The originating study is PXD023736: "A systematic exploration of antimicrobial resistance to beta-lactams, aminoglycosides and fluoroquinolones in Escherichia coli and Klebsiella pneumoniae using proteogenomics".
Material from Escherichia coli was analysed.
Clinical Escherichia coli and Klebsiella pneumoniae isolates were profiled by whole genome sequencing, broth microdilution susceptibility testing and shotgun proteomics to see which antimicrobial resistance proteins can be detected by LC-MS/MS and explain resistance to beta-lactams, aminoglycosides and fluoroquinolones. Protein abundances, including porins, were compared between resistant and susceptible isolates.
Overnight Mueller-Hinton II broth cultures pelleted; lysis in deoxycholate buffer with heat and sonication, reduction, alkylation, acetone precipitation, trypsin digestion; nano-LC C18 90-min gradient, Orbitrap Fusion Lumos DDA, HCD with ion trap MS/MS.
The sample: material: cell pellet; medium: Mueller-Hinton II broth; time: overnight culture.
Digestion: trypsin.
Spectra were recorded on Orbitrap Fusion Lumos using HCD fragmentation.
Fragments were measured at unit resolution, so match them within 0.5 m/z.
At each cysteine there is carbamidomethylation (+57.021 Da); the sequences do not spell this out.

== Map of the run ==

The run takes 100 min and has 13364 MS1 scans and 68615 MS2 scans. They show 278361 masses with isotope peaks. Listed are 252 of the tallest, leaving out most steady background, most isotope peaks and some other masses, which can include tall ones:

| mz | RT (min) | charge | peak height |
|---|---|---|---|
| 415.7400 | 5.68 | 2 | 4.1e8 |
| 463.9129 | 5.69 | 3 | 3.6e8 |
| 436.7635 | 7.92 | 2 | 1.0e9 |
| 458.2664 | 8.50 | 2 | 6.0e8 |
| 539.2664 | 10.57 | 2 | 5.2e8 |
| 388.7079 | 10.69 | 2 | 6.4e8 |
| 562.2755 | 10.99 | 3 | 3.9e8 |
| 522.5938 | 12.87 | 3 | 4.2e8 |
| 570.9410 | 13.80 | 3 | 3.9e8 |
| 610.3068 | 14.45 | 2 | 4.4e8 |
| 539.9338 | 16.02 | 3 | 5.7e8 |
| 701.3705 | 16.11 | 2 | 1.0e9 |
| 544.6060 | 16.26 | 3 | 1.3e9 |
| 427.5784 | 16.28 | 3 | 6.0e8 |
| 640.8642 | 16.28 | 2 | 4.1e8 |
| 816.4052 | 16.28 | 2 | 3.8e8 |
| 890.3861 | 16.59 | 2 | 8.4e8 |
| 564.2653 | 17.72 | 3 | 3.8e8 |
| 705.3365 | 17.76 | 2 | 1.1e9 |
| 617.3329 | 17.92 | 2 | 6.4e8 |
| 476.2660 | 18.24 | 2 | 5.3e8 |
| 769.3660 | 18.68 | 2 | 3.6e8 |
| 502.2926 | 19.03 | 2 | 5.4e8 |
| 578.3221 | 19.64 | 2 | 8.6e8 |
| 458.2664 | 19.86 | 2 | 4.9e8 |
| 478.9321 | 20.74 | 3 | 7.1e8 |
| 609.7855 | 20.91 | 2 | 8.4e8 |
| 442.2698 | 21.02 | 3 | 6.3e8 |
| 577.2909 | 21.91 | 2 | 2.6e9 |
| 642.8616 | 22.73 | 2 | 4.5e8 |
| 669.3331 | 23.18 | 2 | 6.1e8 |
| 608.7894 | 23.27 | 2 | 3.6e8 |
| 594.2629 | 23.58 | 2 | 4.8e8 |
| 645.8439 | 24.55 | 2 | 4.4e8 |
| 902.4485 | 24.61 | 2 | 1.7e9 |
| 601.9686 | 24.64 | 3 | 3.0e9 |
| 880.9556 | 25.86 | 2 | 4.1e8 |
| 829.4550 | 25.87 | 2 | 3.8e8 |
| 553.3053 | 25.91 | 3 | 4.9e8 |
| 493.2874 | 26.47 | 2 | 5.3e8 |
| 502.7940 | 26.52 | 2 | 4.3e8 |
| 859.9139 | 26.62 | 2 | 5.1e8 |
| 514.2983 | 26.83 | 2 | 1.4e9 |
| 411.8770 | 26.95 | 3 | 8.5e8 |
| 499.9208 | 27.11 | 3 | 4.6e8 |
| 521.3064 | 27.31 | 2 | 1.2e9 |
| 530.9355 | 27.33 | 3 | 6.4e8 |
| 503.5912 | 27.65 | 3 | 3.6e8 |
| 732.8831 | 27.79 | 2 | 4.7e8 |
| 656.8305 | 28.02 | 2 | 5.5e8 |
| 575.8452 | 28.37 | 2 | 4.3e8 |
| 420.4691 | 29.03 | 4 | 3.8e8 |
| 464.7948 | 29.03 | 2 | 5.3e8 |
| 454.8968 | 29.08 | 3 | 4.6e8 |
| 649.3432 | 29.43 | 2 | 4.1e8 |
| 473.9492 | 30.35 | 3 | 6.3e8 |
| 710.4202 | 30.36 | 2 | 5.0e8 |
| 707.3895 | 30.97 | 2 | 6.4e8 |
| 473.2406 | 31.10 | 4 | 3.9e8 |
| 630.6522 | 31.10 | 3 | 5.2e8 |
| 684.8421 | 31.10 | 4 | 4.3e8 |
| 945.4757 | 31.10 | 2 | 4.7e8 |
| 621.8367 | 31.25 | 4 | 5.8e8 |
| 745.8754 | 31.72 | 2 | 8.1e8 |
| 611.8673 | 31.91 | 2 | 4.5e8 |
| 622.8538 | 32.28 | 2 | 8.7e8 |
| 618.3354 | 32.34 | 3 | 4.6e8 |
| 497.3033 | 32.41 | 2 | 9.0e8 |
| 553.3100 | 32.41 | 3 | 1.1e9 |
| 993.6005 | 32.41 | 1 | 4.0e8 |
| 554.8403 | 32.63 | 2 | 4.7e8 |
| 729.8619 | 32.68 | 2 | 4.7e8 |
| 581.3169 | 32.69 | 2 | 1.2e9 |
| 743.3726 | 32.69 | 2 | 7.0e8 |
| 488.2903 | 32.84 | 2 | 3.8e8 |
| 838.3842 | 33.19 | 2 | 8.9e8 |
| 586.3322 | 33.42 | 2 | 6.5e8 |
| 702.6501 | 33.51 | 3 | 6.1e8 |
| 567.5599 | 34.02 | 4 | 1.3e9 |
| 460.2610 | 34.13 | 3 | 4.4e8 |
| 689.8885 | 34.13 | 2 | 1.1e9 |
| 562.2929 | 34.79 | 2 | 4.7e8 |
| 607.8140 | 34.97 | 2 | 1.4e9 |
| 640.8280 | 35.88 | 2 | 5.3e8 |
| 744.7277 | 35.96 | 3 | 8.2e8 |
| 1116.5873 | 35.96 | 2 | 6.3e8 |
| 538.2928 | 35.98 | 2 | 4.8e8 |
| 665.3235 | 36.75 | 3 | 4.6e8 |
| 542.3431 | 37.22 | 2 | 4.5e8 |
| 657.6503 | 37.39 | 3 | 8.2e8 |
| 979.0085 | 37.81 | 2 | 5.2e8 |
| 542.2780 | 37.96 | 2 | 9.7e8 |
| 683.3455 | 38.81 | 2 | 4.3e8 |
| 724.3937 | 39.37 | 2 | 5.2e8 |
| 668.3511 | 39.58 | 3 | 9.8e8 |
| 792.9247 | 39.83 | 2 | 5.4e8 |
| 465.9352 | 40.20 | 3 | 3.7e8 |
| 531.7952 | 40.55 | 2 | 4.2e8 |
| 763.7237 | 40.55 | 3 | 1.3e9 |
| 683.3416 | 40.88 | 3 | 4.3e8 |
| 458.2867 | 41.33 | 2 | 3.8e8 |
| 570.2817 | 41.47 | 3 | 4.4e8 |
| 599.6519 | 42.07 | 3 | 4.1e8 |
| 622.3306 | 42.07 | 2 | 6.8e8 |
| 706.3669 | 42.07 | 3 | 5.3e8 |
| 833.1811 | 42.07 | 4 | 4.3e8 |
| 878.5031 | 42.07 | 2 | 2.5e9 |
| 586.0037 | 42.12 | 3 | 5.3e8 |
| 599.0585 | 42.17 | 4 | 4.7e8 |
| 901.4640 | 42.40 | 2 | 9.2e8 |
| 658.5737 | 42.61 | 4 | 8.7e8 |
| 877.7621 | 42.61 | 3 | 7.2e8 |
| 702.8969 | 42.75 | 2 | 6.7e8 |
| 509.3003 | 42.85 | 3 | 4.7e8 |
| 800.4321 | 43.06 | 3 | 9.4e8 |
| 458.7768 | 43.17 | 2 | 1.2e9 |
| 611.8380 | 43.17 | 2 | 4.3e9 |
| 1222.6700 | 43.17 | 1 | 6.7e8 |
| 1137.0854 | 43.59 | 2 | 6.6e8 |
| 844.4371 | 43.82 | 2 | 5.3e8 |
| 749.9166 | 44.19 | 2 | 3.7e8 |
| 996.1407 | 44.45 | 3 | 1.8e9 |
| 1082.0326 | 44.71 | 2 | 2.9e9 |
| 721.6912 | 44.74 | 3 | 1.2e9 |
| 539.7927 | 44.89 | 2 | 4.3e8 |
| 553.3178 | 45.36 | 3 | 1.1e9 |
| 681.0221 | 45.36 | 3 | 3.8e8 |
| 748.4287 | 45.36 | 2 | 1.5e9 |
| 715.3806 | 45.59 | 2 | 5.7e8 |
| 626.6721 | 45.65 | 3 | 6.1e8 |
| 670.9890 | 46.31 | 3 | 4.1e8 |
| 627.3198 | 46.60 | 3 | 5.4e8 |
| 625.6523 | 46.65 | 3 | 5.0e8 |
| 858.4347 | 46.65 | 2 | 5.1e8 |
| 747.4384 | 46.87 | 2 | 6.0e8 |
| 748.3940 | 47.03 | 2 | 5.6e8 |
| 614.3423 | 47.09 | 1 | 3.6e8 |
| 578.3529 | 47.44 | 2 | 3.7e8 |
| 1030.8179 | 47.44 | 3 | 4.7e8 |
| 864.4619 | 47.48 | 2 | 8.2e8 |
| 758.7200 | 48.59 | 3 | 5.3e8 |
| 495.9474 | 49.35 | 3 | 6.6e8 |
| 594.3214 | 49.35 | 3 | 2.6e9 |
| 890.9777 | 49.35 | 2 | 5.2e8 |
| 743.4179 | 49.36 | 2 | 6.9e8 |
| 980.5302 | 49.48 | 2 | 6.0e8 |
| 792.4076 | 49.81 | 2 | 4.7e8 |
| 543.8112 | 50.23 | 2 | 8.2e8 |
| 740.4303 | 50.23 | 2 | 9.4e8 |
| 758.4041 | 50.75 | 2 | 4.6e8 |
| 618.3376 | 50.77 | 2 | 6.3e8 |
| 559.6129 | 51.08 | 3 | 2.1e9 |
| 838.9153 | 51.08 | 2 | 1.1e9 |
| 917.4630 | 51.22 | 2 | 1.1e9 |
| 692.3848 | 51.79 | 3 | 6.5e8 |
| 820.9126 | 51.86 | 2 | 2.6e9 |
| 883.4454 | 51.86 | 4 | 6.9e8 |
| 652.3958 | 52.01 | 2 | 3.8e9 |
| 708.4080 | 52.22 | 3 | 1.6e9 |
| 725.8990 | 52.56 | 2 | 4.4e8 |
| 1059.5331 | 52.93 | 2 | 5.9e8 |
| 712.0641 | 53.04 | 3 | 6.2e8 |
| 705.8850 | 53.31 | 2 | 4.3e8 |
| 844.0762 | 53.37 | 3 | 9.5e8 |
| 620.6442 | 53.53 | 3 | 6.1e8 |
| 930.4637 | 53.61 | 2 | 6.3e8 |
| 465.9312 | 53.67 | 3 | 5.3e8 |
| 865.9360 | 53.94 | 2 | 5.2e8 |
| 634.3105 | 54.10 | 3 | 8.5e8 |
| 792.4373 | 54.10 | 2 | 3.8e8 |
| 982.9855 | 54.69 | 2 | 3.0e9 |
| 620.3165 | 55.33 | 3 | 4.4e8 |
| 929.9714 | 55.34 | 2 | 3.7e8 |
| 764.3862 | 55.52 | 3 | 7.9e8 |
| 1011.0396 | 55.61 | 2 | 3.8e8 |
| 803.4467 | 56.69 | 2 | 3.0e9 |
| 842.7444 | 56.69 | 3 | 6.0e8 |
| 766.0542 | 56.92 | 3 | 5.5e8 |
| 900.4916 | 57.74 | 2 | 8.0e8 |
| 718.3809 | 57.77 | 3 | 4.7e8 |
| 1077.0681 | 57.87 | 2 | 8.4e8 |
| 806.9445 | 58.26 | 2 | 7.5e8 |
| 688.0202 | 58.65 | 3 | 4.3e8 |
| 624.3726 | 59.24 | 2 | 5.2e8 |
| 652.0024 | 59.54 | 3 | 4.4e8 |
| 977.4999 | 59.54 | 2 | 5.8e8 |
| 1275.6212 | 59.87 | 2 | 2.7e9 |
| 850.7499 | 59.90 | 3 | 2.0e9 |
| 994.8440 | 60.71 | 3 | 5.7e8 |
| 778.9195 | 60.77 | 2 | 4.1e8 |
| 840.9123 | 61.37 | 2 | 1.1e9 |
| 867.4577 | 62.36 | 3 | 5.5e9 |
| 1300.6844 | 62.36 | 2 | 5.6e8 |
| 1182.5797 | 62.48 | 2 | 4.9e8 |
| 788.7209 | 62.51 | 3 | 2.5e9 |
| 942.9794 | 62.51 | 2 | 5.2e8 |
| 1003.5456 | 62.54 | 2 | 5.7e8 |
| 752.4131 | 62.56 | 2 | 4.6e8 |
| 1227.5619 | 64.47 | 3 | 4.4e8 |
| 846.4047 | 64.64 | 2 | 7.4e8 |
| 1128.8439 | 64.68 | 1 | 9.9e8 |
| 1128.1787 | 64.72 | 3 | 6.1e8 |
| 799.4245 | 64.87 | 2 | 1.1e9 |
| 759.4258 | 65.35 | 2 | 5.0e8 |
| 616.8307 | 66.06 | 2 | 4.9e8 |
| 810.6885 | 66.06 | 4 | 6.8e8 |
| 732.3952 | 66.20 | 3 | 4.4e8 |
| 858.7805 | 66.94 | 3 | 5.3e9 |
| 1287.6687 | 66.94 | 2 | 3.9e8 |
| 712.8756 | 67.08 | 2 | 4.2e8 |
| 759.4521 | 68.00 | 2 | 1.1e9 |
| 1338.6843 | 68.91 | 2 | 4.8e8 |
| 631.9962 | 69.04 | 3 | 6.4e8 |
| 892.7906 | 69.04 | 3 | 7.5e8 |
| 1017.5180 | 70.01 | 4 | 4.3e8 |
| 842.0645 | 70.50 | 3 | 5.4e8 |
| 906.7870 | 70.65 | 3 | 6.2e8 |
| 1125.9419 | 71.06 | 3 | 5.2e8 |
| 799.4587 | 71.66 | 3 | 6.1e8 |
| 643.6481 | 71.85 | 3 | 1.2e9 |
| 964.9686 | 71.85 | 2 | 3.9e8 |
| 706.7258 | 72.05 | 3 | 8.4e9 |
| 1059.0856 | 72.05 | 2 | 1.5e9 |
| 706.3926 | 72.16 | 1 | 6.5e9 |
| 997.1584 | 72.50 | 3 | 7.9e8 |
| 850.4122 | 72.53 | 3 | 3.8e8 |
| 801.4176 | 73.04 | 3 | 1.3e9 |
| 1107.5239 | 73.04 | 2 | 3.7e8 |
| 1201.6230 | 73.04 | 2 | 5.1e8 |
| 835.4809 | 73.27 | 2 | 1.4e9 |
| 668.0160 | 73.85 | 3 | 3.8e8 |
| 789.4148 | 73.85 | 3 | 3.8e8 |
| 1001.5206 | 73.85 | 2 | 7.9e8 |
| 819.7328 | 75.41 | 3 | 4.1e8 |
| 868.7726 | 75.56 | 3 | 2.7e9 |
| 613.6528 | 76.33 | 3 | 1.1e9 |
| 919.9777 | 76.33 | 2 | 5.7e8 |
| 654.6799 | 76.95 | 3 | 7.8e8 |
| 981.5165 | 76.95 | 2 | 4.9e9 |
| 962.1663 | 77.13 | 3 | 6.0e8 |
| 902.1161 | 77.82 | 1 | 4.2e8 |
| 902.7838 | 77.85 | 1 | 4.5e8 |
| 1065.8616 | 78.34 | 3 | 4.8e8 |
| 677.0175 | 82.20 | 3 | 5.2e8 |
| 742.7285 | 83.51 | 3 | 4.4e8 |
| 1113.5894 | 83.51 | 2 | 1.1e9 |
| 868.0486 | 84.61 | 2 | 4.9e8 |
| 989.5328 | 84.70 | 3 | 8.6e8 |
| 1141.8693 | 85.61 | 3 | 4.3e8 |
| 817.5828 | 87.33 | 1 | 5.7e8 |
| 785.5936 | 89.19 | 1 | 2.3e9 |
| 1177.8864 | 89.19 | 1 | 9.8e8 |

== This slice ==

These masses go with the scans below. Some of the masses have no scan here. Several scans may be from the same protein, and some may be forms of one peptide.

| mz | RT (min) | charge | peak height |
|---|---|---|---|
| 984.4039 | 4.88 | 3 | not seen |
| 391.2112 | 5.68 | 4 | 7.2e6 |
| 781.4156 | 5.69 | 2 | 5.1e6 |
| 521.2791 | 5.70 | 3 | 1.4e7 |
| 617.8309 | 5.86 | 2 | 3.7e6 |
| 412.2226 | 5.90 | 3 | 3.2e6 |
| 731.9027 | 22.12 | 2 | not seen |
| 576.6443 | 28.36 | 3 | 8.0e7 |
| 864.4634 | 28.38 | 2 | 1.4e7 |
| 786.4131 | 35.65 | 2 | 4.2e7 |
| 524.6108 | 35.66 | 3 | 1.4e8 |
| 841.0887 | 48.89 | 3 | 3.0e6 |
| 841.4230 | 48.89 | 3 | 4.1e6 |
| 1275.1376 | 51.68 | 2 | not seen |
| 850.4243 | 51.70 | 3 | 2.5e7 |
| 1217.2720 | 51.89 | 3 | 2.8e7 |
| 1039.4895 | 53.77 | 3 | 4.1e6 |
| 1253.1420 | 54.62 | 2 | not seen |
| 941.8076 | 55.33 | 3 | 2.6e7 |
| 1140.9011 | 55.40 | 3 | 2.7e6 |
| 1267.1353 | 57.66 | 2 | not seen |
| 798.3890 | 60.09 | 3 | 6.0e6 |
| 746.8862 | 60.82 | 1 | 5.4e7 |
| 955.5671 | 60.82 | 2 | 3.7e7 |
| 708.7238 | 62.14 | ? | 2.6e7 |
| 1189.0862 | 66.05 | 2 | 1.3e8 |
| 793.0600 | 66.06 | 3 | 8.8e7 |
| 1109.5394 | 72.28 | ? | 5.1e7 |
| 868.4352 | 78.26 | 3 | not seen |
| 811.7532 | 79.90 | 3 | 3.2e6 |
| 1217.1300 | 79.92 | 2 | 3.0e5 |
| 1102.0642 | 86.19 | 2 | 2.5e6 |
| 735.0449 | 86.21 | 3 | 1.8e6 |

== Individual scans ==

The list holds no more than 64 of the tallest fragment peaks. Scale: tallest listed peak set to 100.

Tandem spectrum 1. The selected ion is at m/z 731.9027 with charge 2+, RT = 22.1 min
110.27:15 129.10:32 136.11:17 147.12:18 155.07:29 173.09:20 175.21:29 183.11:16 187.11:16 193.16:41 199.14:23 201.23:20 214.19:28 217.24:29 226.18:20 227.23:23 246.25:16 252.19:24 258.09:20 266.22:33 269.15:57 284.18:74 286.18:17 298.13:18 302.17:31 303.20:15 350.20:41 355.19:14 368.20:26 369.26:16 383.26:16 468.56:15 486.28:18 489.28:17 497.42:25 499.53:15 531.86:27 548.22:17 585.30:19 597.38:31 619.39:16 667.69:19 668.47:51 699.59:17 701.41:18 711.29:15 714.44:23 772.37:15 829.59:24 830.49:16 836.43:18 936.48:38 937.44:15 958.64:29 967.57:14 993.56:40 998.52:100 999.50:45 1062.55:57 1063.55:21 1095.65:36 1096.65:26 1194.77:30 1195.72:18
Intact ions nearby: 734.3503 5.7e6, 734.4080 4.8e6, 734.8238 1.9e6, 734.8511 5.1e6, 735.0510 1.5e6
Interpretation: HMVHELVSNLRK
ID confidence: 0.99
From: Triosephosphate isomerase (tpiA, P0A860)
Peaks accounted for: 129.10 is y1-H2O; 147.12 is y1; 269.15 is b2; 286.18 is y2-NH3; 350.20 is b3-H2O; 368.20 is b3; 829.59 is y7; 830.49 is y7 isotope; 958.64 is y8; 1095.65 is y9; 1096.65 is y9 isotope; 1194.77 is y10; 1195.72 is y10 isotope

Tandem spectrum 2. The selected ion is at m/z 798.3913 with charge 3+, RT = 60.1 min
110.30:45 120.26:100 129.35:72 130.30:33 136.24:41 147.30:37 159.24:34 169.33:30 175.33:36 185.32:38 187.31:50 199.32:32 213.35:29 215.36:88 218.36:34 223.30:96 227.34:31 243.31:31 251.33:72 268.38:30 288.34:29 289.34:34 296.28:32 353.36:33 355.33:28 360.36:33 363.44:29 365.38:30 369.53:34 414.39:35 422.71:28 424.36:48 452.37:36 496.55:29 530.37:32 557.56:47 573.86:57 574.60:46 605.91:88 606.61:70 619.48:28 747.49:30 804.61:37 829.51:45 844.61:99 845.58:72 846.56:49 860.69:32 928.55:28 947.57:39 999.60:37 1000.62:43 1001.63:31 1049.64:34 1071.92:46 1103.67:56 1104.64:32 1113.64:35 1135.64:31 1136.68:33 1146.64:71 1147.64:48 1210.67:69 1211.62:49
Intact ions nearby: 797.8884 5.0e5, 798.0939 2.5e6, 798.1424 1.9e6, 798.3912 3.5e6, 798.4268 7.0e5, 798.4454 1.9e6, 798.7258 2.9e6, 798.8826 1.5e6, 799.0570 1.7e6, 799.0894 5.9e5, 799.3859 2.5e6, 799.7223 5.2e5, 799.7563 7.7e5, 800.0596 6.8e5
Interpretation: ELAGVAGCAVAIAPPEMYIDM(+15.99)AK
ID confidence: 0.65
Other candidates: ELAGVAGCAVAIAPPEM(+15.99)YIDMAK 0.25
Too few site-determining ions to place the modification firmly.
From: Triosephosphate isomerase (tpiA, P0A860)
Peaks accounted for under the best match: 136.24 is Y immonium; 147.30 is y1; 218.36 is y2; 243.31 is b2; 288.34 is y5-H2O++; 365.38 is y3; 829.51 is b9; 928.55 is b10; 999.60 is b11; 1113.64 is y9; 1210.67 is y10; 1211.62 is y10 isotope

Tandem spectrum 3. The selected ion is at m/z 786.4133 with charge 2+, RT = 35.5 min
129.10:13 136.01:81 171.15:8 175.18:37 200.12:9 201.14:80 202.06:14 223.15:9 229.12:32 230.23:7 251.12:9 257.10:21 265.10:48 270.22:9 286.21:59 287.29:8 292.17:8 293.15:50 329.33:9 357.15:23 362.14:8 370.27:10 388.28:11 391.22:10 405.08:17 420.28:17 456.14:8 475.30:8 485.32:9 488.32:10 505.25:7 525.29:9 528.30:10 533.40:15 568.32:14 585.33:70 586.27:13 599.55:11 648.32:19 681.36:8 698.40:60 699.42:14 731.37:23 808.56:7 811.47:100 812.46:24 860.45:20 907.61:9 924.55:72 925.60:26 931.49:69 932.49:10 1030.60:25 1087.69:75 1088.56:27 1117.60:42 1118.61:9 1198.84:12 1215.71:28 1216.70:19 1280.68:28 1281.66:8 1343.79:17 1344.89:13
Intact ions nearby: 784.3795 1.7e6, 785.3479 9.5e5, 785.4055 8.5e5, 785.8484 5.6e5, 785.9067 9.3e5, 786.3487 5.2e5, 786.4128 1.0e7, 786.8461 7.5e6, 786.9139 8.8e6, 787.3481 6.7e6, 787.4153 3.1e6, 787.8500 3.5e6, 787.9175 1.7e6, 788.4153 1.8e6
Interpretation: DIGAQYIIIGHSER
ID confidence: 0.99
From: Triosephosphate isomerase (tpiA, P0A860)
Peaks accounted for: 136.01 is Y immonium; 175.18 is y1; 201.14 is a2; 229.12 is b2; 286.21 is b3; 357.15 is b4; 391.22 is y3; 485.32 is b5; 528.30 is y4; 568.32 is y5-NH3; 585.33 is y5; 586.27 is y5 isotope; 599.55 is y10-H2O++; 648.32 is b6; 681.36 is y6-NH3; 698.40 is y6; 699.42 is y6 isotope; 811.47 is y7; 812.46 is y7 isotope; 924.55 is y8; 925.60 is y8 isotope; 1087.69 is y9; 1088.56 is y9 isotope; 1215.71 is y10; 1216.70 is y10 isotope; 1343.79 is y12; 1344.89 is y12 isotope

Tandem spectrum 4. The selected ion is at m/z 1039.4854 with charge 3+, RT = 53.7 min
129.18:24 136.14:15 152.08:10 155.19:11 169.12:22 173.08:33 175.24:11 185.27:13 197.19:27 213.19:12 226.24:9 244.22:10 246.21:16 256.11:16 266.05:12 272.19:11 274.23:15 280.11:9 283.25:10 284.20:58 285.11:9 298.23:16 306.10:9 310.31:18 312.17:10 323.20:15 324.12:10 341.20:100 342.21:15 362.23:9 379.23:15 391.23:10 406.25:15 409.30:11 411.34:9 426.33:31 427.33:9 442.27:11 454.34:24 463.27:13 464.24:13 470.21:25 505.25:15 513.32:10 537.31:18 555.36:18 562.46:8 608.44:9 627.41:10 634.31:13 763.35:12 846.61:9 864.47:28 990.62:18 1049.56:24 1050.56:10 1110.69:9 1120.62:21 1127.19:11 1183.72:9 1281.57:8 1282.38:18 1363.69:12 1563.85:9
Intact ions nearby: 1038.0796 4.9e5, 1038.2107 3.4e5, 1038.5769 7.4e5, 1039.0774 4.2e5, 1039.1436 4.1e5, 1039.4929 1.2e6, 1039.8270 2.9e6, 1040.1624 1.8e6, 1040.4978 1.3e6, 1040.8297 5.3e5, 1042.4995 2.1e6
Interpretation: (+26.02)-EQGLTPVLCIGETEAENEAGKTEEVCAR
ID confidence: 0.90
From: Triosephosphate isomerase (tpiA, P0A860)
Peaks accounted for: 175.24 is y1; 246.21 is y2; 256.11 is a2; 284.20 is b2; 323.20 is b3-H2O; 341.20 is b3; 406.25 is y3; 426.33 is a4; 454.34 is b4; 505.25 is y4; 537.31 is b5-H2O; 555.36 is b5; 634.31 is y5; 763.35 is y6; 864.47 is y7; 990.62 is y18++; 1049.56 is y9; 1050.56 is y9 isotope; 1120.62 is y10; 1127.19 is y20++ or b21++; 1183.72 is y21++; 1281.57 is y23++; 1363.69 is y12; 1563.85 is y14

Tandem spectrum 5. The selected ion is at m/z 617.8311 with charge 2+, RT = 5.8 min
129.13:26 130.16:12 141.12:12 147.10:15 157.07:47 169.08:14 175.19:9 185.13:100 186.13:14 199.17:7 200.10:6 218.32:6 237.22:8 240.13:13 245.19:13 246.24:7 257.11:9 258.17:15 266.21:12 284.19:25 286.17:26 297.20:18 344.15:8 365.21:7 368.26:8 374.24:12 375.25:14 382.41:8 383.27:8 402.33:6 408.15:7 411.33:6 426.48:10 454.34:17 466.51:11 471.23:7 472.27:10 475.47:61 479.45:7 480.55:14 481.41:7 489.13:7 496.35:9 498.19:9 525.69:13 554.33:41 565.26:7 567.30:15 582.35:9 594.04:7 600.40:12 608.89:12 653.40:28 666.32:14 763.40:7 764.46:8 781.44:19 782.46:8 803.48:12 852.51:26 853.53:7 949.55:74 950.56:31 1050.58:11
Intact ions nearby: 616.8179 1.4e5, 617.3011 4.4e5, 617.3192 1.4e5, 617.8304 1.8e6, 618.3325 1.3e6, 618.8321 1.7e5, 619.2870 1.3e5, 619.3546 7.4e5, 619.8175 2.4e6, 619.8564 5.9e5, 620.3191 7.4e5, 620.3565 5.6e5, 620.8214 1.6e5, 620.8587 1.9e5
Interpretation: (+26.02)-SATPAQAQAVHK
ID confidence: 0.85
From: Triosephosphate isomerase (tpiA, P0A860)
Peaks accounted for: 129.13 is y1-H2O; 147.10 is y1; 157.07 is a2; 185.13 is b2; 258.17 is a3; 266.21 is y2-H2O; 284.19 is y2; 286.17 is b3; 365.21 is b4-H2O; 383.27 is y3 or b4; 454.34 is y4 or b5; 475.47 is y9++; 554.33 is a6; 582.35 is y5 or b6; 608.89 is parent-H2O++; 653.40 is y6 or b7; 763.40 is b8-H2O; 764.46 is y7-NH3 or b8-NH3; 781.44 is y7 or b8; 852.51 is y8; 853.53 is y8 isotope; 949.55 is y9; 950.56 is y9 isotope; 1050.58 is y10

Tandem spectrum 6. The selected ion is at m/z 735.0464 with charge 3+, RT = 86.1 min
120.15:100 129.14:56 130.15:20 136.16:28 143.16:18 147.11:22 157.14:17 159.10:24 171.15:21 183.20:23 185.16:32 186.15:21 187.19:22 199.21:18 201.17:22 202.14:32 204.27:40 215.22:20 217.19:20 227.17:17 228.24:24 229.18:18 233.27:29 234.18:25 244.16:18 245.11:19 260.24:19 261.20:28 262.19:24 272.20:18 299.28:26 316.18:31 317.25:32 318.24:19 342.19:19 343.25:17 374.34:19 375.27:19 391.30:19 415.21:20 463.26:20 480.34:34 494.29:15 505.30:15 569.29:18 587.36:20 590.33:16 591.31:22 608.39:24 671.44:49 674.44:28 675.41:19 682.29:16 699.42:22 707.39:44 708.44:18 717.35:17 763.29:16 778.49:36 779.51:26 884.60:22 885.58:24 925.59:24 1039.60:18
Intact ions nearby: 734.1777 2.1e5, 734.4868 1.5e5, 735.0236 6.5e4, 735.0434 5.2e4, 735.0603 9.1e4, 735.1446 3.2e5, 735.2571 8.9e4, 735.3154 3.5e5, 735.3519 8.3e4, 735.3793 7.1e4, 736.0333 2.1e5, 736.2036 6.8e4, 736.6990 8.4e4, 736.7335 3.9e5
Interpretation: NSNFFGLVDGLNFAVQYLGK
ID confidence: 0.99
From: Outer membrane porin F (ompF, P02931)
Peaks accounted for: 120.15 is F immonium; 129.14 is y1-H2O; 136.16 is Y immonium; 147.11 is y1; 187.19 is y2-NH3; 202.14 is b2; 204.27 is y2; 299.28 is y3-H2O; 316.18 is b3; 317.25 is y3; 463.26 is b4; 480.34 is y4; 590.33 is y5-H2O; 591.31 is y5-NH3; 608.39 is y5; 707.39 is y6; 708.44 is y6 isotope; 778.49 is y7; 925.59 is y8; 1039.60 is y9

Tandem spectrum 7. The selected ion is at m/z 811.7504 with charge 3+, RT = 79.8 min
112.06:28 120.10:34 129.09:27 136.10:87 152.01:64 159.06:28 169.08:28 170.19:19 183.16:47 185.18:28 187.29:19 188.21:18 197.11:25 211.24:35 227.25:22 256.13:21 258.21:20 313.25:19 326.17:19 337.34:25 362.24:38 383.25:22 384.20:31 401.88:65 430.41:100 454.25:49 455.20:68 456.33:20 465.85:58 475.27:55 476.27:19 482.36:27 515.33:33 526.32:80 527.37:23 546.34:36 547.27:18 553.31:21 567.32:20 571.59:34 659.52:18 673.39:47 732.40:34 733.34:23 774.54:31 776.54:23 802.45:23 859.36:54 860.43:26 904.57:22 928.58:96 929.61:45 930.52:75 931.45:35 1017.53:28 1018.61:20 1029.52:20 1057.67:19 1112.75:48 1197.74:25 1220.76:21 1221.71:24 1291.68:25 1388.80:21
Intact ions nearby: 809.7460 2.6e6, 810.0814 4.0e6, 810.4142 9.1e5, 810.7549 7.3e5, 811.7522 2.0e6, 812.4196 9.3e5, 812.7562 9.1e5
Interpretation: (+26.02)-TQGAAAFEGAVIAYEPVWAIGTGK
ID confidence: 0.90
From: Triosephosphate isomerase (tpiA, P0A860)
Peaks accounted for: 120.10 is F immonium; 129.09 is y1-H2O; 136.10 is Y immonium; 159.06 is W immonium; 256.13 is b2; 313.25 is b3; 337.34 is b7++; 362.24 is y4; 384.20 is b4; 455.20 is b5; 456.33 is b5 isotope; 475.27 is y5; 476.27 is y5 isotope; 526.32 is b6; 527.37 is b6 isotope; 546.34 is y6; 571.59 is b12++; 673.39 is b7; 732.40 is y7; 859.36 is b9; 860.43 is b9 isotope; 928.58 is y9; 929.61 is y9 isotope; 930.52 is b10; 931.45 is b10 isotope; 1029.52 is b11; 1057.67 is y10; 1220.76 is y11; 1291.68 is y12

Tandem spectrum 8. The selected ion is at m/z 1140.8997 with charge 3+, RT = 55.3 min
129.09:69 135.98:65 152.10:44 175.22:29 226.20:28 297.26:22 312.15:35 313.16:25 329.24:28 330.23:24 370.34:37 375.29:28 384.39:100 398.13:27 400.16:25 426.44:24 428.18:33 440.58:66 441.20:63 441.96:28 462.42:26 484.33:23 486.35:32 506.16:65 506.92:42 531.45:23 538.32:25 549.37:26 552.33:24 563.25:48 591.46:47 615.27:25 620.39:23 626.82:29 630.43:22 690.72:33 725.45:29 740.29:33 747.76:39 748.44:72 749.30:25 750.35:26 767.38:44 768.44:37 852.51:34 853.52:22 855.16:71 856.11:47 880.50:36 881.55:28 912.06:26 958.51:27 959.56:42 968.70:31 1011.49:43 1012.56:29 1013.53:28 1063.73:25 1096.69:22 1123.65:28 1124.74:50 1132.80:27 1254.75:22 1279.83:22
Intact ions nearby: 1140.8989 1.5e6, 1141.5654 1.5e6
Interpretation: REAEGSHIMLGAQNVDLNLSGAFTGETSAAMLK with an M+2 precursor
ID confidence: 0.85
Other candidates: REAEGSHIMLGAQN(+0.98)VDLNLSGAFTGETSAAMLK with an M+1 precursor 0.10
Deamidation and a 13C precursor both add about 1 Da.
From: Triosephosphate isomerase (tpiA, P0A860)
Peaks accounted for under the best match: 129.09 is a1 or y1-H2O; 329.24 is a3; 384.39 is b7++; 462.42 is y4; 486.35 is b4; 506.16 is b9++; 591.46 is b11++; 620.39 is y6; 626.82 is b12++; 630.43 is b6; 747.76 is b14++; 750.35 is b7-NH3; 767.38 is b7; 855.16 is b16++; 880.50 is b8; 959.56 is y28+++ or b18-H2O++; 968.70 is b18++; 1011.49 is b9; 1012.56 is b9 isotope; 1123.65 is b22-H2O++; 1124.74 is b10; 1132.80 is b22++

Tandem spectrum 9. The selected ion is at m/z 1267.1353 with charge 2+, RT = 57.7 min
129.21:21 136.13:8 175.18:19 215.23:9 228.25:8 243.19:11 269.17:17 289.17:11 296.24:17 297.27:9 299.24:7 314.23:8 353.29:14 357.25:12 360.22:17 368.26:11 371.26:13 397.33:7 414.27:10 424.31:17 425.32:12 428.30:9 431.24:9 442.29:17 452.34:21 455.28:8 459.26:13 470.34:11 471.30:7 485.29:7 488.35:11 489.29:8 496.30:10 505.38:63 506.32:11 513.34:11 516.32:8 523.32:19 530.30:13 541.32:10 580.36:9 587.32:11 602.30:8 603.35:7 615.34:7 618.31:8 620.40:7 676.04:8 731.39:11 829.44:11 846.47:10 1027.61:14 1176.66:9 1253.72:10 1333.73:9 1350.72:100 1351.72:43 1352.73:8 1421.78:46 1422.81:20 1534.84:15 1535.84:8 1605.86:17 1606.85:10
Interpretation: ELAGVAGCAVAIAPPEMYIDMAKR
ID confidence: 0.99
From: Triosephosphate isomerase (tpiA, P0A860)
Peaks accounted for: 136.13 is Y immonium; 175.18 is y1; 215.23 is a2; 243.19 is b2; 296.24 is b3-H2O; 314.23 is b3; 353.29 is b4-H2O; 357.25 is y3-NH3; 371.26 is b4; 442.29 is a5; 452.34 is b5-H2O; 470.34 is b5; 488.35 is y4-NH3; 505.38 is y4; 506.32 is y4 isotope; 513.34 is a6; 523.32 is b6-H2O; 541.32 is b6; 580.36 is b7-H2O; 602.30 is y5-H2O; 620.40 is y5; 829.44 is b9; 1027.61 is y8; 1253.72 is y10; 1333.73 is y11-NH3; 1350.72 is y11; 1351.72 is y11 isotope; 1421.78 is y12; 1422.81 is y12 isotope; 1534.84 is y13; 1535.84 is y13 isotope; 1605.86 is y14; 1606.85 is y14 isotope

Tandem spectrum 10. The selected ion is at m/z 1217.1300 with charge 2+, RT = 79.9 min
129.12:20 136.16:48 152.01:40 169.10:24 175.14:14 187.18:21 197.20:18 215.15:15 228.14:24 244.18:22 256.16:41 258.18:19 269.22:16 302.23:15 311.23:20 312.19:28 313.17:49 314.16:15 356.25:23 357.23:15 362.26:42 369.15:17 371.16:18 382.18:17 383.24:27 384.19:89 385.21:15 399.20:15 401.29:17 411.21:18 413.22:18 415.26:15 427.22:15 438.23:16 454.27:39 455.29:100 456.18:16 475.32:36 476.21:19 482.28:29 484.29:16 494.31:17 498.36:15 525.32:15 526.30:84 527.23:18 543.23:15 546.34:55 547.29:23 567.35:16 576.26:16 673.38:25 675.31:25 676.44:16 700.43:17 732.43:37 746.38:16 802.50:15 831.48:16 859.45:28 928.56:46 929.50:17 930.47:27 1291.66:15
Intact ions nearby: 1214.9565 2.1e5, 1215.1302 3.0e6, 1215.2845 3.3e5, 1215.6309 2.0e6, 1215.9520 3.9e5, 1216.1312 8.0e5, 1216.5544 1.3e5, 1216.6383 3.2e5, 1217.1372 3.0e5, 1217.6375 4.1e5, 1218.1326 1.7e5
The same neutral mass as scan 7, at another charge and at about the same time. The peaks in common include that scan's b9, b10, y4, y5, y6, y7, y9 and y12.
Interpretation: (+26.02)-TQGAAAFEGAVIAYEPVWAIGTGK
ID confidence: 0.90
From: Triosephosphate isomerase (tpiA, P0A860)
Peaks accounted for: 129.12 is y1-H2O; 136.16 is Y immonium; 187.18 is y2-NH3; 228.14 is a2; 256.16 is b2; 313.17 is b3; 356.25 is a4; 362.26 is y4; 384.19 is b4; 385.21 is b4 isotope; 427.22 is a5; 438.23 is b5-NH3; 455.29 is b5; 456.18 is b5 isotope; 475.32 is y5; 498.36 is a6; 526.30 is b6; 527.23 is b6 isotope; 546.34 is y6; 547.29 is y6 isotope; 673.38 is b7; 732.43 is y7; 802.50 is b8; 831.48 is y8; 859.45 is b9; 928.56 is y9; 929.50 is y9 isotope; 930.47 is b10; 1291.66 is y12

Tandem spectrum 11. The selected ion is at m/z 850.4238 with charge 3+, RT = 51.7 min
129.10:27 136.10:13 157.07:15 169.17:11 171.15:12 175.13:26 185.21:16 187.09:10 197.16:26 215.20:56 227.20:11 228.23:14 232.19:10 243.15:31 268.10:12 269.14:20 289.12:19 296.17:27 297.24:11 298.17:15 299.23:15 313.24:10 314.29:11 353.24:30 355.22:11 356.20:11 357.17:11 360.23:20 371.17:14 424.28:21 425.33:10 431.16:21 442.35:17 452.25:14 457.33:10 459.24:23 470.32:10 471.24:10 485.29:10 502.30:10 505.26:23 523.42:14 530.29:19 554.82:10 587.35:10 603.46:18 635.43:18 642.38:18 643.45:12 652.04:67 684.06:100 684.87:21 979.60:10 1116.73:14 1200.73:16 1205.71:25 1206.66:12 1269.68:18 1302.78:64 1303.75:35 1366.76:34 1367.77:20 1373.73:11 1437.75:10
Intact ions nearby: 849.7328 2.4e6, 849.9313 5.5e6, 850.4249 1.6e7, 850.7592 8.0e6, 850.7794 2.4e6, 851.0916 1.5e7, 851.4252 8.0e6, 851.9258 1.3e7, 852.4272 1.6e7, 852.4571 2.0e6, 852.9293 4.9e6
Compared with scan 9, the neutral mass is about 15.99 Da heavier. Recurring here: that scan's b2, b3, b4, b5, y1 and y4. Moved by the same mass: scan 9's y10 to 1269.68, y11 to 1366.76, y12 to 1437.75.
Interpretation: ELAGVAGCAVAIAPPEM(+15.99)YIDMAKR
ID confidence: 0.85
From: Triosephosphate isomerase (tpiA, P0A860)
Peaks accounted for: 136.10 is Y immonium; 157.07 is y1-H2O; 175.13 is y1; 215.20 is a2; 243.15 is b2; 296.17 is b3-H2O; 314.29 is b3; 353.24 is b4-H2O; 356.20 is y3-H2O; 357.17 is y3-NH3; 371.17 is b4; 452.25 is b5-H2O; 470.32 is b5; 505.26 is y4; 635.43 is y10++; 684.06 is y11++; 1269.68 is y10; 1366.76 is y11; 1367.77 is y11 isotope; 1437.75 is y12

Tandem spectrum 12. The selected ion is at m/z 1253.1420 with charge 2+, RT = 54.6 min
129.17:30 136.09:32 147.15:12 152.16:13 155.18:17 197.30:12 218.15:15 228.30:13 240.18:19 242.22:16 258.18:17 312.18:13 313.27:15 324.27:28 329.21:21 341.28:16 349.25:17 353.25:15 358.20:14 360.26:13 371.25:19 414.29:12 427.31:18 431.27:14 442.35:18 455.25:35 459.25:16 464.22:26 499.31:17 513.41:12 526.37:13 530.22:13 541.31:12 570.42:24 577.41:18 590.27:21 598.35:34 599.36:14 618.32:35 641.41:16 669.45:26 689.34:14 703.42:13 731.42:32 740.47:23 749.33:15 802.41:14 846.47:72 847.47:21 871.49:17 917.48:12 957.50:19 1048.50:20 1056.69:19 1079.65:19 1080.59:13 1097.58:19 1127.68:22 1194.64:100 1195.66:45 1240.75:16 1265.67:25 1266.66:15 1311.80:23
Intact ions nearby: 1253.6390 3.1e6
Interpretation: KELAGVAGCAVAIAPPEMYIDMAK
ID confidence: 0.90
From: Triosephosphate isomerase (tpiA, P0A860)
Peaks accounted for: 129.17 is y1-H2O; 136.09 is Y immonium; 147.15 is y1; 218.15 is y2; 240.18 is b2-H2O; 258.18 is b2; 349.25 is y3; 353.25 is b3-H2O; 371.25 is b3; 414.29 is a4; 442.35 is b4; 464.22 is y4; 499.31 is b5; 570.42 is a6; 577.41 is y5; 598.35 is b6; 599.36 is b6 isotope; 641.41 is a7; 669.45 is b7; 740.47 is y6; 871.49 is y7; 957.50 is b10; 1056.69 is b11; 1097.58 is y9; 1127.68 is b12; 1194.64 is y10; 1195.66 is y10 isotope; 1240.75 is b13; 1265.67 is y11; 1266.66 is y11 isotope; 1311.80 is b14

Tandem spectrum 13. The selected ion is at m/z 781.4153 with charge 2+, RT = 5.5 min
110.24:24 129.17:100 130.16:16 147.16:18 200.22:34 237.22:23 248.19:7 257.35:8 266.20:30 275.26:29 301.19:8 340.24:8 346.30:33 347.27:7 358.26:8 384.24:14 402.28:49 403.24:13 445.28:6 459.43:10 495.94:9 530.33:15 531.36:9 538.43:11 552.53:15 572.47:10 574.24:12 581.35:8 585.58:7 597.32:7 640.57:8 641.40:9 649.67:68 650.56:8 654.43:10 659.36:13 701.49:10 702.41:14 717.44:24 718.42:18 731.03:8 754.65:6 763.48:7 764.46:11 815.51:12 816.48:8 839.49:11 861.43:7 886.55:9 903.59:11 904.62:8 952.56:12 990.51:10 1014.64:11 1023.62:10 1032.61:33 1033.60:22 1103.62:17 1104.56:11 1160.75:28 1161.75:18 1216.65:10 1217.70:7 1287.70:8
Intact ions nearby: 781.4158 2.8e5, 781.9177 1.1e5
Interpretation: TYHKESDELIAKK
ID confidence: 0.99
From: Triosephosphate isomerase (tpiA, P0A860)
Peaks accounted for: 110.24 is H immonium; 129.17 is y1-H2O; 147.16 is y1; 237.22 is a2; 248.19 is b2-NH3; 257.35 is y2-H2O; 275.26 is y2; 346.30 is y3; 384.24 is b3-H2O; 402.28 is b3; 403.24 is b3 isotope; 459.43 is y4; 495.94 is b8++; 530.33 is b4; 552.53 is b9++; 572.47 is y5; 640.57 is y11-H2O++; 641.40 is b5-H2O; 649.67 is y11++; 659.36 is b5; 701.49 is y6; 731.03 is y12++; 861.43 is b7; 886.55 is y8-NH3; 903.59 is y8; 904.62 is y8 isotope; 990.51 is b8; 1014.64 is y9-H2O; 1032.61 is y9; 1033.60 is y9 isotope; 1103.62 is b9; 1104.56 is b9 isotope; 1160.75 is y10; 1161.75 is y10 isotope; 1216.65 is b10; 1217.70 is b10 isotope; 1287.70 is b11

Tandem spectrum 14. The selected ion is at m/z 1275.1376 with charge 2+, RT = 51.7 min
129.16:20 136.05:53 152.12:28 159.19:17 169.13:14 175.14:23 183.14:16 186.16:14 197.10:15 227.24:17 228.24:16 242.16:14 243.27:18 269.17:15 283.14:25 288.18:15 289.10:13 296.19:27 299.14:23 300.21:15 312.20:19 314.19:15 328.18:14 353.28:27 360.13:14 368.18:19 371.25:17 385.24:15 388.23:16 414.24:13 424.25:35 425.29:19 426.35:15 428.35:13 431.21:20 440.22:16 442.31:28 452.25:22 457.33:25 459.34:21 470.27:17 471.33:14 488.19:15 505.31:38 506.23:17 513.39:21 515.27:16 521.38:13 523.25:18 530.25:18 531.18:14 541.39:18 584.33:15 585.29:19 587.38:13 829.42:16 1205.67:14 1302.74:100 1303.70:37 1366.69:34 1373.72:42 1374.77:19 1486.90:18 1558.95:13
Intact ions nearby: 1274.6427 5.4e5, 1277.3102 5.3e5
Same neutral mass as scan 11, at another charge and at about the same time. The peaks in common include that scan's b2, b3, b4, b5, y1, y4 and y11.
Interpretation: ELAGVAGCAVAIAPPEM(+15.99)YIDMAKR
ID confidence: 0.80
Other candidates: ELAGVAGCAVAIAPPEMYIDM(+15.99)AKR 0.10
Too few site-determining ions to place the modification firmly.
From: Triosephosphate isomerase (tpiA, P0A860)
Peaks accounted for under the best match: 136.05 is Y immonium; 175.14 is y1; 243.27 is b2; 296.19 is b3-H2O; 314.19 is b3; 353.28 is b4-H2O; 371.25 is b4; 442.31 is a5; 452.25 is b5-H2O; 470.27 is b5; 488.19 is y4-NH3; 505.31 is y4; 506.23 is y4 isotope; 513.39 is a6; 523.25 is b6-H2O; 541.39 is b6; 829.42 is b9; 1366.69 is y11

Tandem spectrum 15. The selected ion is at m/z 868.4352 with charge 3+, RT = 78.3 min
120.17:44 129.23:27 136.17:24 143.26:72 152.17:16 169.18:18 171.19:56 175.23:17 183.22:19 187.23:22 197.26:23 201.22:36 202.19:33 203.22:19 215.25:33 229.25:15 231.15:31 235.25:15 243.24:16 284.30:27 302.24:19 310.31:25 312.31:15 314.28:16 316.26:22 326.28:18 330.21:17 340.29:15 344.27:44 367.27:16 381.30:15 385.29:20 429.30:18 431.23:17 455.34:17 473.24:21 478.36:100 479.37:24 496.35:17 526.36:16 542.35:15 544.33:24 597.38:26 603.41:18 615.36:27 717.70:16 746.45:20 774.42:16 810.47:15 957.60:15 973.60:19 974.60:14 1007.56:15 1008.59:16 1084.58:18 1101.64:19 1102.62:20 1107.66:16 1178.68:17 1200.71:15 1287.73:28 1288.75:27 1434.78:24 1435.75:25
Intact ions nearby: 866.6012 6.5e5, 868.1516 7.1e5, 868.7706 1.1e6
Interpretation: NSNFFGLVDGLNFAVQ(+0.98)YLGKNER
ID confidence: 0.25
Other candidates: NSNFFGLVDGLNFAVQYLGKN(+0.98)ER 0.10
Too few site-determining ions to place the modification firmly.
From: Outer membrane porin F (ompF, P02931), if the peptide is right
Peaks accounted for under the best match: 120.17 is F immonium; 136.17 is Y immonium; 175.23 is y1; 302.24 is y5++; 316.26 is b3; 603.41 is y5; 1008.59 is y8; 1084.58 is b20-H2O++; 1107.66 is y9; 1178.68 is y10

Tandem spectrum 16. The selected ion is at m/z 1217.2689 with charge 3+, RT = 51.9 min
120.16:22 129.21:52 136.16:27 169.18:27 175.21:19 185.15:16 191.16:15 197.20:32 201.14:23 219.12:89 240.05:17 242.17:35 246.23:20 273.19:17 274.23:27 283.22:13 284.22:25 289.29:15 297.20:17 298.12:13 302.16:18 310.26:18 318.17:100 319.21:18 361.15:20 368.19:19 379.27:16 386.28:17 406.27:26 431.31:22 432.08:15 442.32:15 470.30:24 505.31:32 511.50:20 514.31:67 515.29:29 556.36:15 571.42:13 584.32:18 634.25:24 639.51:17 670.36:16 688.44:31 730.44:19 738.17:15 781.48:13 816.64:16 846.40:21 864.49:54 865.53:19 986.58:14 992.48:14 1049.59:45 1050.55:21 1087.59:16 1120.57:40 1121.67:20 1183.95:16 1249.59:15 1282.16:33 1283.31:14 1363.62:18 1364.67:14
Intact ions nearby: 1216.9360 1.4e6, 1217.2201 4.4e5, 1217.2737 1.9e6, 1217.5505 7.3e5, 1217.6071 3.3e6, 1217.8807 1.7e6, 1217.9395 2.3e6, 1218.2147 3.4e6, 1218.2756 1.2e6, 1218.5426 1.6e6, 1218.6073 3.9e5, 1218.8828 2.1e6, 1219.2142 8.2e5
Against scan 4, the neutral mass is about 533.35 Da heavier. Shared peaks include scan 4's y2, y3, y4, y5, y7, y9, y10 and y21++.
Interpretation: FAVLKEQGLTPVLCIGETEAEN(+0.98)EAGKTEEVCAR
ID confidence: 0.55
Other candidates: FAVLKEQGLTPVLCIGETEAENEAGKTEEVCAR with an M+1 precursor 0.35
Deamidation and a 13C precursor both add about 1 Da.
From: Triosephosphate isomerase (tpiA, P0A860)
Peaks accounted for under the best match: 120.16 is F immonium; 175.21 is y1; 191.16 is a2; 201.14 is b2-H2O; 219.12 is b2; 246.23 is y2; 318.17 is b3; 406.27 is y3; 431.31 is b4; 505.31 is y4; 634.25 is y5; 670.36 is b6-H2O; 688.44 is b6; 816.64 is b7; 846.40 is y7-H2O; 864.49 is y7; 865.53 is y7 isotope; 986.58 is b9; 992.48 is y8; 1049.59 is y9; 1050.55 is y9 isotope; 1087.59 is b10; 1120.57 is y10; 1121.67 is y10 isotope; 1183.95 is y21++; 1249.59 is y11; 1282.16 is y23++; 1364.67 is y12

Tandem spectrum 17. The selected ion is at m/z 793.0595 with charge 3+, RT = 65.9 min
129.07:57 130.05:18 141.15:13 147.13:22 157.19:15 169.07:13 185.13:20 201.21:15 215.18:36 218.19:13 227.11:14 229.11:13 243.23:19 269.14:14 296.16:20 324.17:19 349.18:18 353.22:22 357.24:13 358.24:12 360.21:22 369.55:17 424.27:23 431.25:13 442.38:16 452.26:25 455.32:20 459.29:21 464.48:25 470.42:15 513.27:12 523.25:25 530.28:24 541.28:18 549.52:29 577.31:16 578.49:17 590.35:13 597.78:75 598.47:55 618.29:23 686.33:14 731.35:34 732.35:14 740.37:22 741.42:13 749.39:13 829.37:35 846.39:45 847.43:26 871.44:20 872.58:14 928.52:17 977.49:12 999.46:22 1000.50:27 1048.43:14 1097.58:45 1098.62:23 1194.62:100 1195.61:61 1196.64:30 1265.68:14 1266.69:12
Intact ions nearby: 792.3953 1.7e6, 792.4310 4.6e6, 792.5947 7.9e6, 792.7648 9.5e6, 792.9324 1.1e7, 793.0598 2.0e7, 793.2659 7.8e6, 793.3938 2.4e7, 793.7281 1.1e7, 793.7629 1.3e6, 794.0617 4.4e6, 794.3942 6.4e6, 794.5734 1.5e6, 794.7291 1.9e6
Compared with scan 12, this peptide measures about 128.11 Da lighter. Shared peaks include scan 12's y2, y3, y5, y6, y7, y9, y10 and y11. Shifted by that mass: that scan's b3 to 243.23 (b2 here), b6 to 470.42 (b5 here), b7 to 541.28 (b6 here), b10 to 829.37 (b9 here), b11 to 928.52 (b10 here).
Interpretation: ELAGVAGCAVAIAPPEMYIDMAK
ID confidence: 0.99
From: Triosephosphate isomerase (tpiA, P0A860)
Peaks accounted for: 129.07 is y1-H2O; 147.13 is y1; 201.21 is y2-NH3; 215.18 is a2; 218.19 is y2; 243.23 is b2; 296.16 is b3-H2O; 349.18 is y3; 353.22 is b4-H2O; 452.26 is b5-H2O; 470.42 is b5; 523.25 is b6-H2O; 541.28 is b6; 549.52 is y9++; 577.31 is y5; 597.78 is y10++; 598.47 is b7; 740.37 is y6; 741.42 is y6 isotope; 829.37 is b9; 871.44 is y7; 872.58 is y7 isotope; 928.52 is b10; 999.46 is b11; 1000.50 is y8; 1097.58 is y9; 1098.62 is y9 isotope; 1194.62 is y10; 1195.61 is y10 isotope; 1265.68 is y11; 1266.69 is y11 isotope

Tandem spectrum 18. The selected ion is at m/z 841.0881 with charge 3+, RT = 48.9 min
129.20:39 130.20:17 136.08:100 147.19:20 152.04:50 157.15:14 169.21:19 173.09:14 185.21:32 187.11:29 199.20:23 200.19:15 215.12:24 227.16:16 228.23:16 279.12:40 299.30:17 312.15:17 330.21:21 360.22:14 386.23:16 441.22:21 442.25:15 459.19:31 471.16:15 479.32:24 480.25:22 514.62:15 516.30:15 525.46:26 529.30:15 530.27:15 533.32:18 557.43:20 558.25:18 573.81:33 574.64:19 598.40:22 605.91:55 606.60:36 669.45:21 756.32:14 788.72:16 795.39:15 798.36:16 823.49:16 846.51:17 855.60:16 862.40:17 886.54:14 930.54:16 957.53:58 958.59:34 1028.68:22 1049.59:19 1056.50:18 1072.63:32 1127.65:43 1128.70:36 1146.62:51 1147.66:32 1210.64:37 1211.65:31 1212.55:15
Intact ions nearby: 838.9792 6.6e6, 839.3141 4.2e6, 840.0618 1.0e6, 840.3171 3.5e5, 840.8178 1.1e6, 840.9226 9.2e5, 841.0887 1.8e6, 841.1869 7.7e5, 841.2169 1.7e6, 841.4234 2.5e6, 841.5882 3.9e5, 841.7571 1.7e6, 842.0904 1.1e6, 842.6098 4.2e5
Compared with scan 12, the neutral mass is about 15.97 Da heavier. Shared peaks include scan 12's b6, b7, b10, b11, b12 and y1. Moved by the same mass: scan 12's y4 to 480.25, y6 to 756.32, y10 to 1210.64.
Interpretation: KELAGVAGCAVAIAPPEMYIDM(+15.99)AK
ID confidence: 0.95
From: Triosephosphate isomerase (tpiA, P0A860)
Peaks accounted for: 129.20 is y1-H2O; 136.08 is Y immonium; 147.19 is y1; 479.32 is b10++; 480.25 is y4; 557.43 is y9++; 598.40 is b6; 605.91 is y10++; 669.45 is b7; 756.32 is y6; 886.54 is b9; 957.53 is b10; 958.59 is b10 isotope; 1056.50 is b11; 1127.65 is b12; 1128.70 is b12 isotope; 1210.64 is y10; 1211.65 is y10 isotope

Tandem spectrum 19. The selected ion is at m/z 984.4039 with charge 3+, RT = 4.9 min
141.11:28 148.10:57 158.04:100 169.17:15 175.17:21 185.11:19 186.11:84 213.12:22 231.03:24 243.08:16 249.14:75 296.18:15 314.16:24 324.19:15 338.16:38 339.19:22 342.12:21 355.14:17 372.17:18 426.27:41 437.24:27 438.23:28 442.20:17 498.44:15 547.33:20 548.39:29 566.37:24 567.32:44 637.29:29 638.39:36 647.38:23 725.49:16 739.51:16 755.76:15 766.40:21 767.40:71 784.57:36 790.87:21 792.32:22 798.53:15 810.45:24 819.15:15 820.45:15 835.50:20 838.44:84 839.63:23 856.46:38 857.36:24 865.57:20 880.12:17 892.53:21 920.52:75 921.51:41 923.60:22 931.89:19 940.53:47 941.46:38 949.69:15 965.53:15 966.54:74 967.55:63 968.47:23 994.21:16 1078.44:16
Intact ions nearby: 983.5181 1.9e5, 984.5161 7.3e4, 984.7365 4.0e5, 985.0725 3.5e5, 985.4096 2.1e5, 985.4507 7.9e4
Interpretation: no confident match

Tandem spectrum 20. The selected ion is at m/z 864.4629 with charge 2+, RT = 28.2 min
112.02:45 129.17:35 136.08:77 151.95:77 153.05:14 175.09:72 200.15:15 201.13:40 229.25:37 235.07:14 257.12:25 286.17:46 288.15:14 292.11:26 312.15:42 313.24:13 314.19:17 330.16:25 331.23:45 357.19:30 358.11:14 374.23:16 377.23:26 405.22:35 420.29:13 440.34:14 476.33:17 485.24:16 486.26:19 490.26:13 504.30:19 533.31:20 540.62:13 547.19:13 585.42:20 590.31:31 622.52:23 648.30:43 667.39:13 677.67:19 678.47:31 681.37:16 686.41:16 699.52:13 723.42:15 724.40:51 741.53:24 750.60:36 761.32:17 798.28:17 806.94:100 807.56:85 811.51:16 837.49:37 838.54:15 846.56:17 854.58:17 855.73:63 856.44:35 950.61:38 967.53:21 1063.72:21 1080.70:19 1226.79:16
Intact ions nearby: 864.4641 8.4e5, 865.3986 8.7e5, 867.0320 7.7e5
Against scan 3, this peptide measures about 156.10 Da heavier. Shared peaks include scan 3's b2, b3, b4, b5, b6 and y1. Moved by the same mass: scan 3's y3 to 547.19 (y4 here), y6 to 854.58 (y7 here), y7 to 967.53 (y8 here), y8 to 1080.70 (y9 here).
Interpretation: DIGAQYIIIGHSERR
ID confidence: 0.99
From: Triosephosphate isomerase (tpiA, P0A860)
Peaks accounted for: 136.08 is Y immonium; 175.09 is y1; 201.13 is a2; 229.25 is b2; 286.17 is b3; 314.19 is y2-NH3; 331.23 is y2; 357.19 is b4; 485.24 is b5; 547.19 is y4; 622.52 is y10++; 648.30 is b6; 667.39 is y5-NH3; 686.41 is y11++; 699.52 is b13++; 723.42 is y6-H2O; 724.40 is y6-NH3; 741.53 is y6 or y13-H2O++; 750.60 is y13++; 761.32 is b7; 806.94 is y14++; 854.58 is y7; 855.73 is parent-H2O++; 967.53 is y8; 1080.70 is y9

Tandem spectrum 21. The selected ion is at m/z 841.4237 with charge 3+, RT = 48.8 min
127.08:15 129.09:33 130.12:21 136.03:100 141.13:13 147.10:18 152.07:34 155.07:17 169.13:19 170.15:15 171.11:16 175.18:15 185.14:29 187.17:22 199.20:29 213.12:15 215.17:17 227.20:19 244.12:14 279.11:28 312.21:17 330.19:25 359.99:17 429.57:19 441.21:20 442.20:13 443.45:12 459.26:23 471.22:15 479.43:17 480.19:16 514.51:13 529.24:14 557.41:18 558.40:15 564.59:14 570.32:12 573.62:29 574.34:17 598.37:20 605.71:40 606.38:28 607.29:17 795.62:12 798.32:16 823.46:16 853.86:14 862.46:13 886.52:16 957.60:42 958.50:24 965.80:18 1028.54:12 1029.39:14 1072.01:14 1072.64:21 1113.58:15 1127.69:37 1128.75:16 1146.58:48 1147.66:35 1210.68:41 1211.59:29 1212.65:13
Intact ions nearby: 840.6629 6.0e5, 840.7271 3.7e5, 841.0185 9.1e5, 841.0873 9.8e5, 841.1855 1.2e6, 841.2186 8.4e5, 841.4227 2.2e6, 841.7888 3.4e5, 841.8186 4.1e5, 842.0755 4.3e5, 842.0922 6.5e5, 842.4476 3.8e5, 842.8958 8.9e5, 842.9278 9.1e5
Interpretation: KELAGVAGCAVAIAPPEMYIDM(+15.99)AK with an M+1 precursor
ID confidence: 0.55
Other candidates: KELAGVAGCAVAIAPPEM(+15.99)YIDMAK with an M+1 precursor 0.30
Too few site-determining ions to place the modification firmly.
From: Triosephosphate isomerase (tpiA, P0A860)
Peaks accounted for under the best match: 129.09 is y1-H2O; 136.03 is Y immonium; 147.10 is y1; 479.43 is b10++; 557.41 is y9++; 564.59 is b12++; 598.37 is b6; 605.71 is y10++; 886.52 is b9; 957.60 is b10; 958.50 is b10 isotope; 1113.58 is y9; 1127.69 is b12; 1128.75 is b12 isotope; 1210.68 is y10; 1211.59 is y10 isotope

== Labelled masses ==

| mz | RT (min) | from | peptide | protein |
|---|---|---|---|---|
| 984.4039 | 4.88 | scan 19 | not assigned | - |
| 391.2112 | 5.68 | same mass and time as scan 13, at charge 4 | TYHKESDELIAKK | tpiA |
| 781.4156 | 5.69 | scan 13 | TYHKESDELIAKK | tpiA |
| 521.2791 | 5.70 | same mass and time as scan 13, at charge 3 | TYHKESDELIAKK | tpiA |
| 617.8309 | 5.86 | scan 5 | (+26.02)-SATPAQAQAVHK | tpiA |
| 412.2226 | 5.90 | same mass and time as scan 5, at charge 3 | (+26.02)-SATPAQAQAVHK | tpiA |
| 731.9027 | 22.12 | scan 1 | HMVHELVSNLRK | tpiA |
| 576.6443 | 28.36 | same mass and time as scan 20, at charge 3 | DIGAQYIIIGHSERR | tpiA |
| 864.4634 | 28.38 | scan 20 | DIGAQYIIIGHSERR | tpiA |
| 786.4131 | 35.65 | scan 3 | DIGAQYIIIGHSER | tpiA |
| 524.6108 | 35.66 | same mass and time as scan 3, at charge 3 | DIGAQYIIIGHSER | tpiA |
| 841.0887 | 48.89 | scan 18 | KELAGVAGCAVAIAPPEMYIDM(+15.99)AK | tpiA |
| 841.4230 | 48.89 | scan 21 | KELAGVAGCAVAIAPPEMYIDM(+15.99)AK with an M+1 precursor (site uncertain) | tpiA |
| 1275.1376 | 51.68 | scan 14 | ELAGVAGCAVAIAPPEM(+15.99)YIDMAKR (site uncertain) | tpiA |
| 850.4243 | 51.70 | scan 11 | ELAGVAGCAVAIAPPEM(+15.99)YIDMAKR | tpiA |
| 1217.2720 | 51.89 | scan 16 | FAVLKEQGLTPVLCIGETEAEN(+0.98)EAGKTEEVCAR (uncertain) | tpiA |
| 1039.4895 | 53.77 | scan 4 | (+26.02)-EQGLTPVLCIGETEAENEAGKTEEVCAR | tpiA |
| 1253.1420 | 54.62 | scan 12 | KELAGVAGCAVAIAPPEMYIDMAK | tpiA |
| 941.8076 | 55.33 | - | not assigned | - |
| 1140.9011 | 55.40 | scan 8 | REAEGSHIMLGAQNVDLNLSGAFTGETSAAMLK with an M+2 precursor | tpiA |
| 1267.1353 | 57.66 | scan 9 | ELAGVAGCAVAIAPPEMYIDMAKR | tpiA |
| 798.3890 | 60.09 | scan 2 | ELAGVAGCAVAIAPPEMYIDM(+15.99)AK (site uncertain) | tpiA |
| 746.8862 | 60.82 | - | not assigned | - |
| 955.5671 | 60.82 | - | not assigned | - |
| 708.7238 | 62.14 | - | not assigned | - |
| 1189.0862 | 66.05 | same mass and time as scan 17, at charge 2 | ELAGVAGCAVAIAPPEMYIDMAK | tpiA |
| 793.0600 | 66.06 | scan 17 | ELAGVAGCAVAIAPPEMYIDMAK | tpiA |
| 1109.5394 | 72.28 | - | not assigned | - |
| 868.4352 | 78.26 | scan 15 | NSNFFGLVDGLNFAVQ(+0.98)YLGKNER (only a guess) | ompF, if the peptide is right |
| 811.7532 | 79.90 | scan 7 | (+26.02)-TQGAAAFEGAVIAYEPVWAIGTGK | tpiA |
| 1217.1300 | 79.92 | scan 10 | (+26.02)-TQGAAAFEGAVIAYEPVWAIGTGK | tpiA |
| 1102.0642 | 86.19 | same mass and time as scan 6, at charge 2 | NSNFFGLVDGLNFAVQYLGK | ompF |
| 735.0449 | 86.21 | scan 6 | NSNFFGLVDGLNFAVQYLGK | ompF |

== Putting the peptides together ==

- Scans 1, 2, 3, 4, 5, 7, 8, 9, 10, 11, 12, 13, 14, 16, 17, 18, 20 and 21: 12 peptides of Triosephosphate isomerase (tpiA, P0A860). These scans cover residues 17-145 and 153-188 of its 255 residues.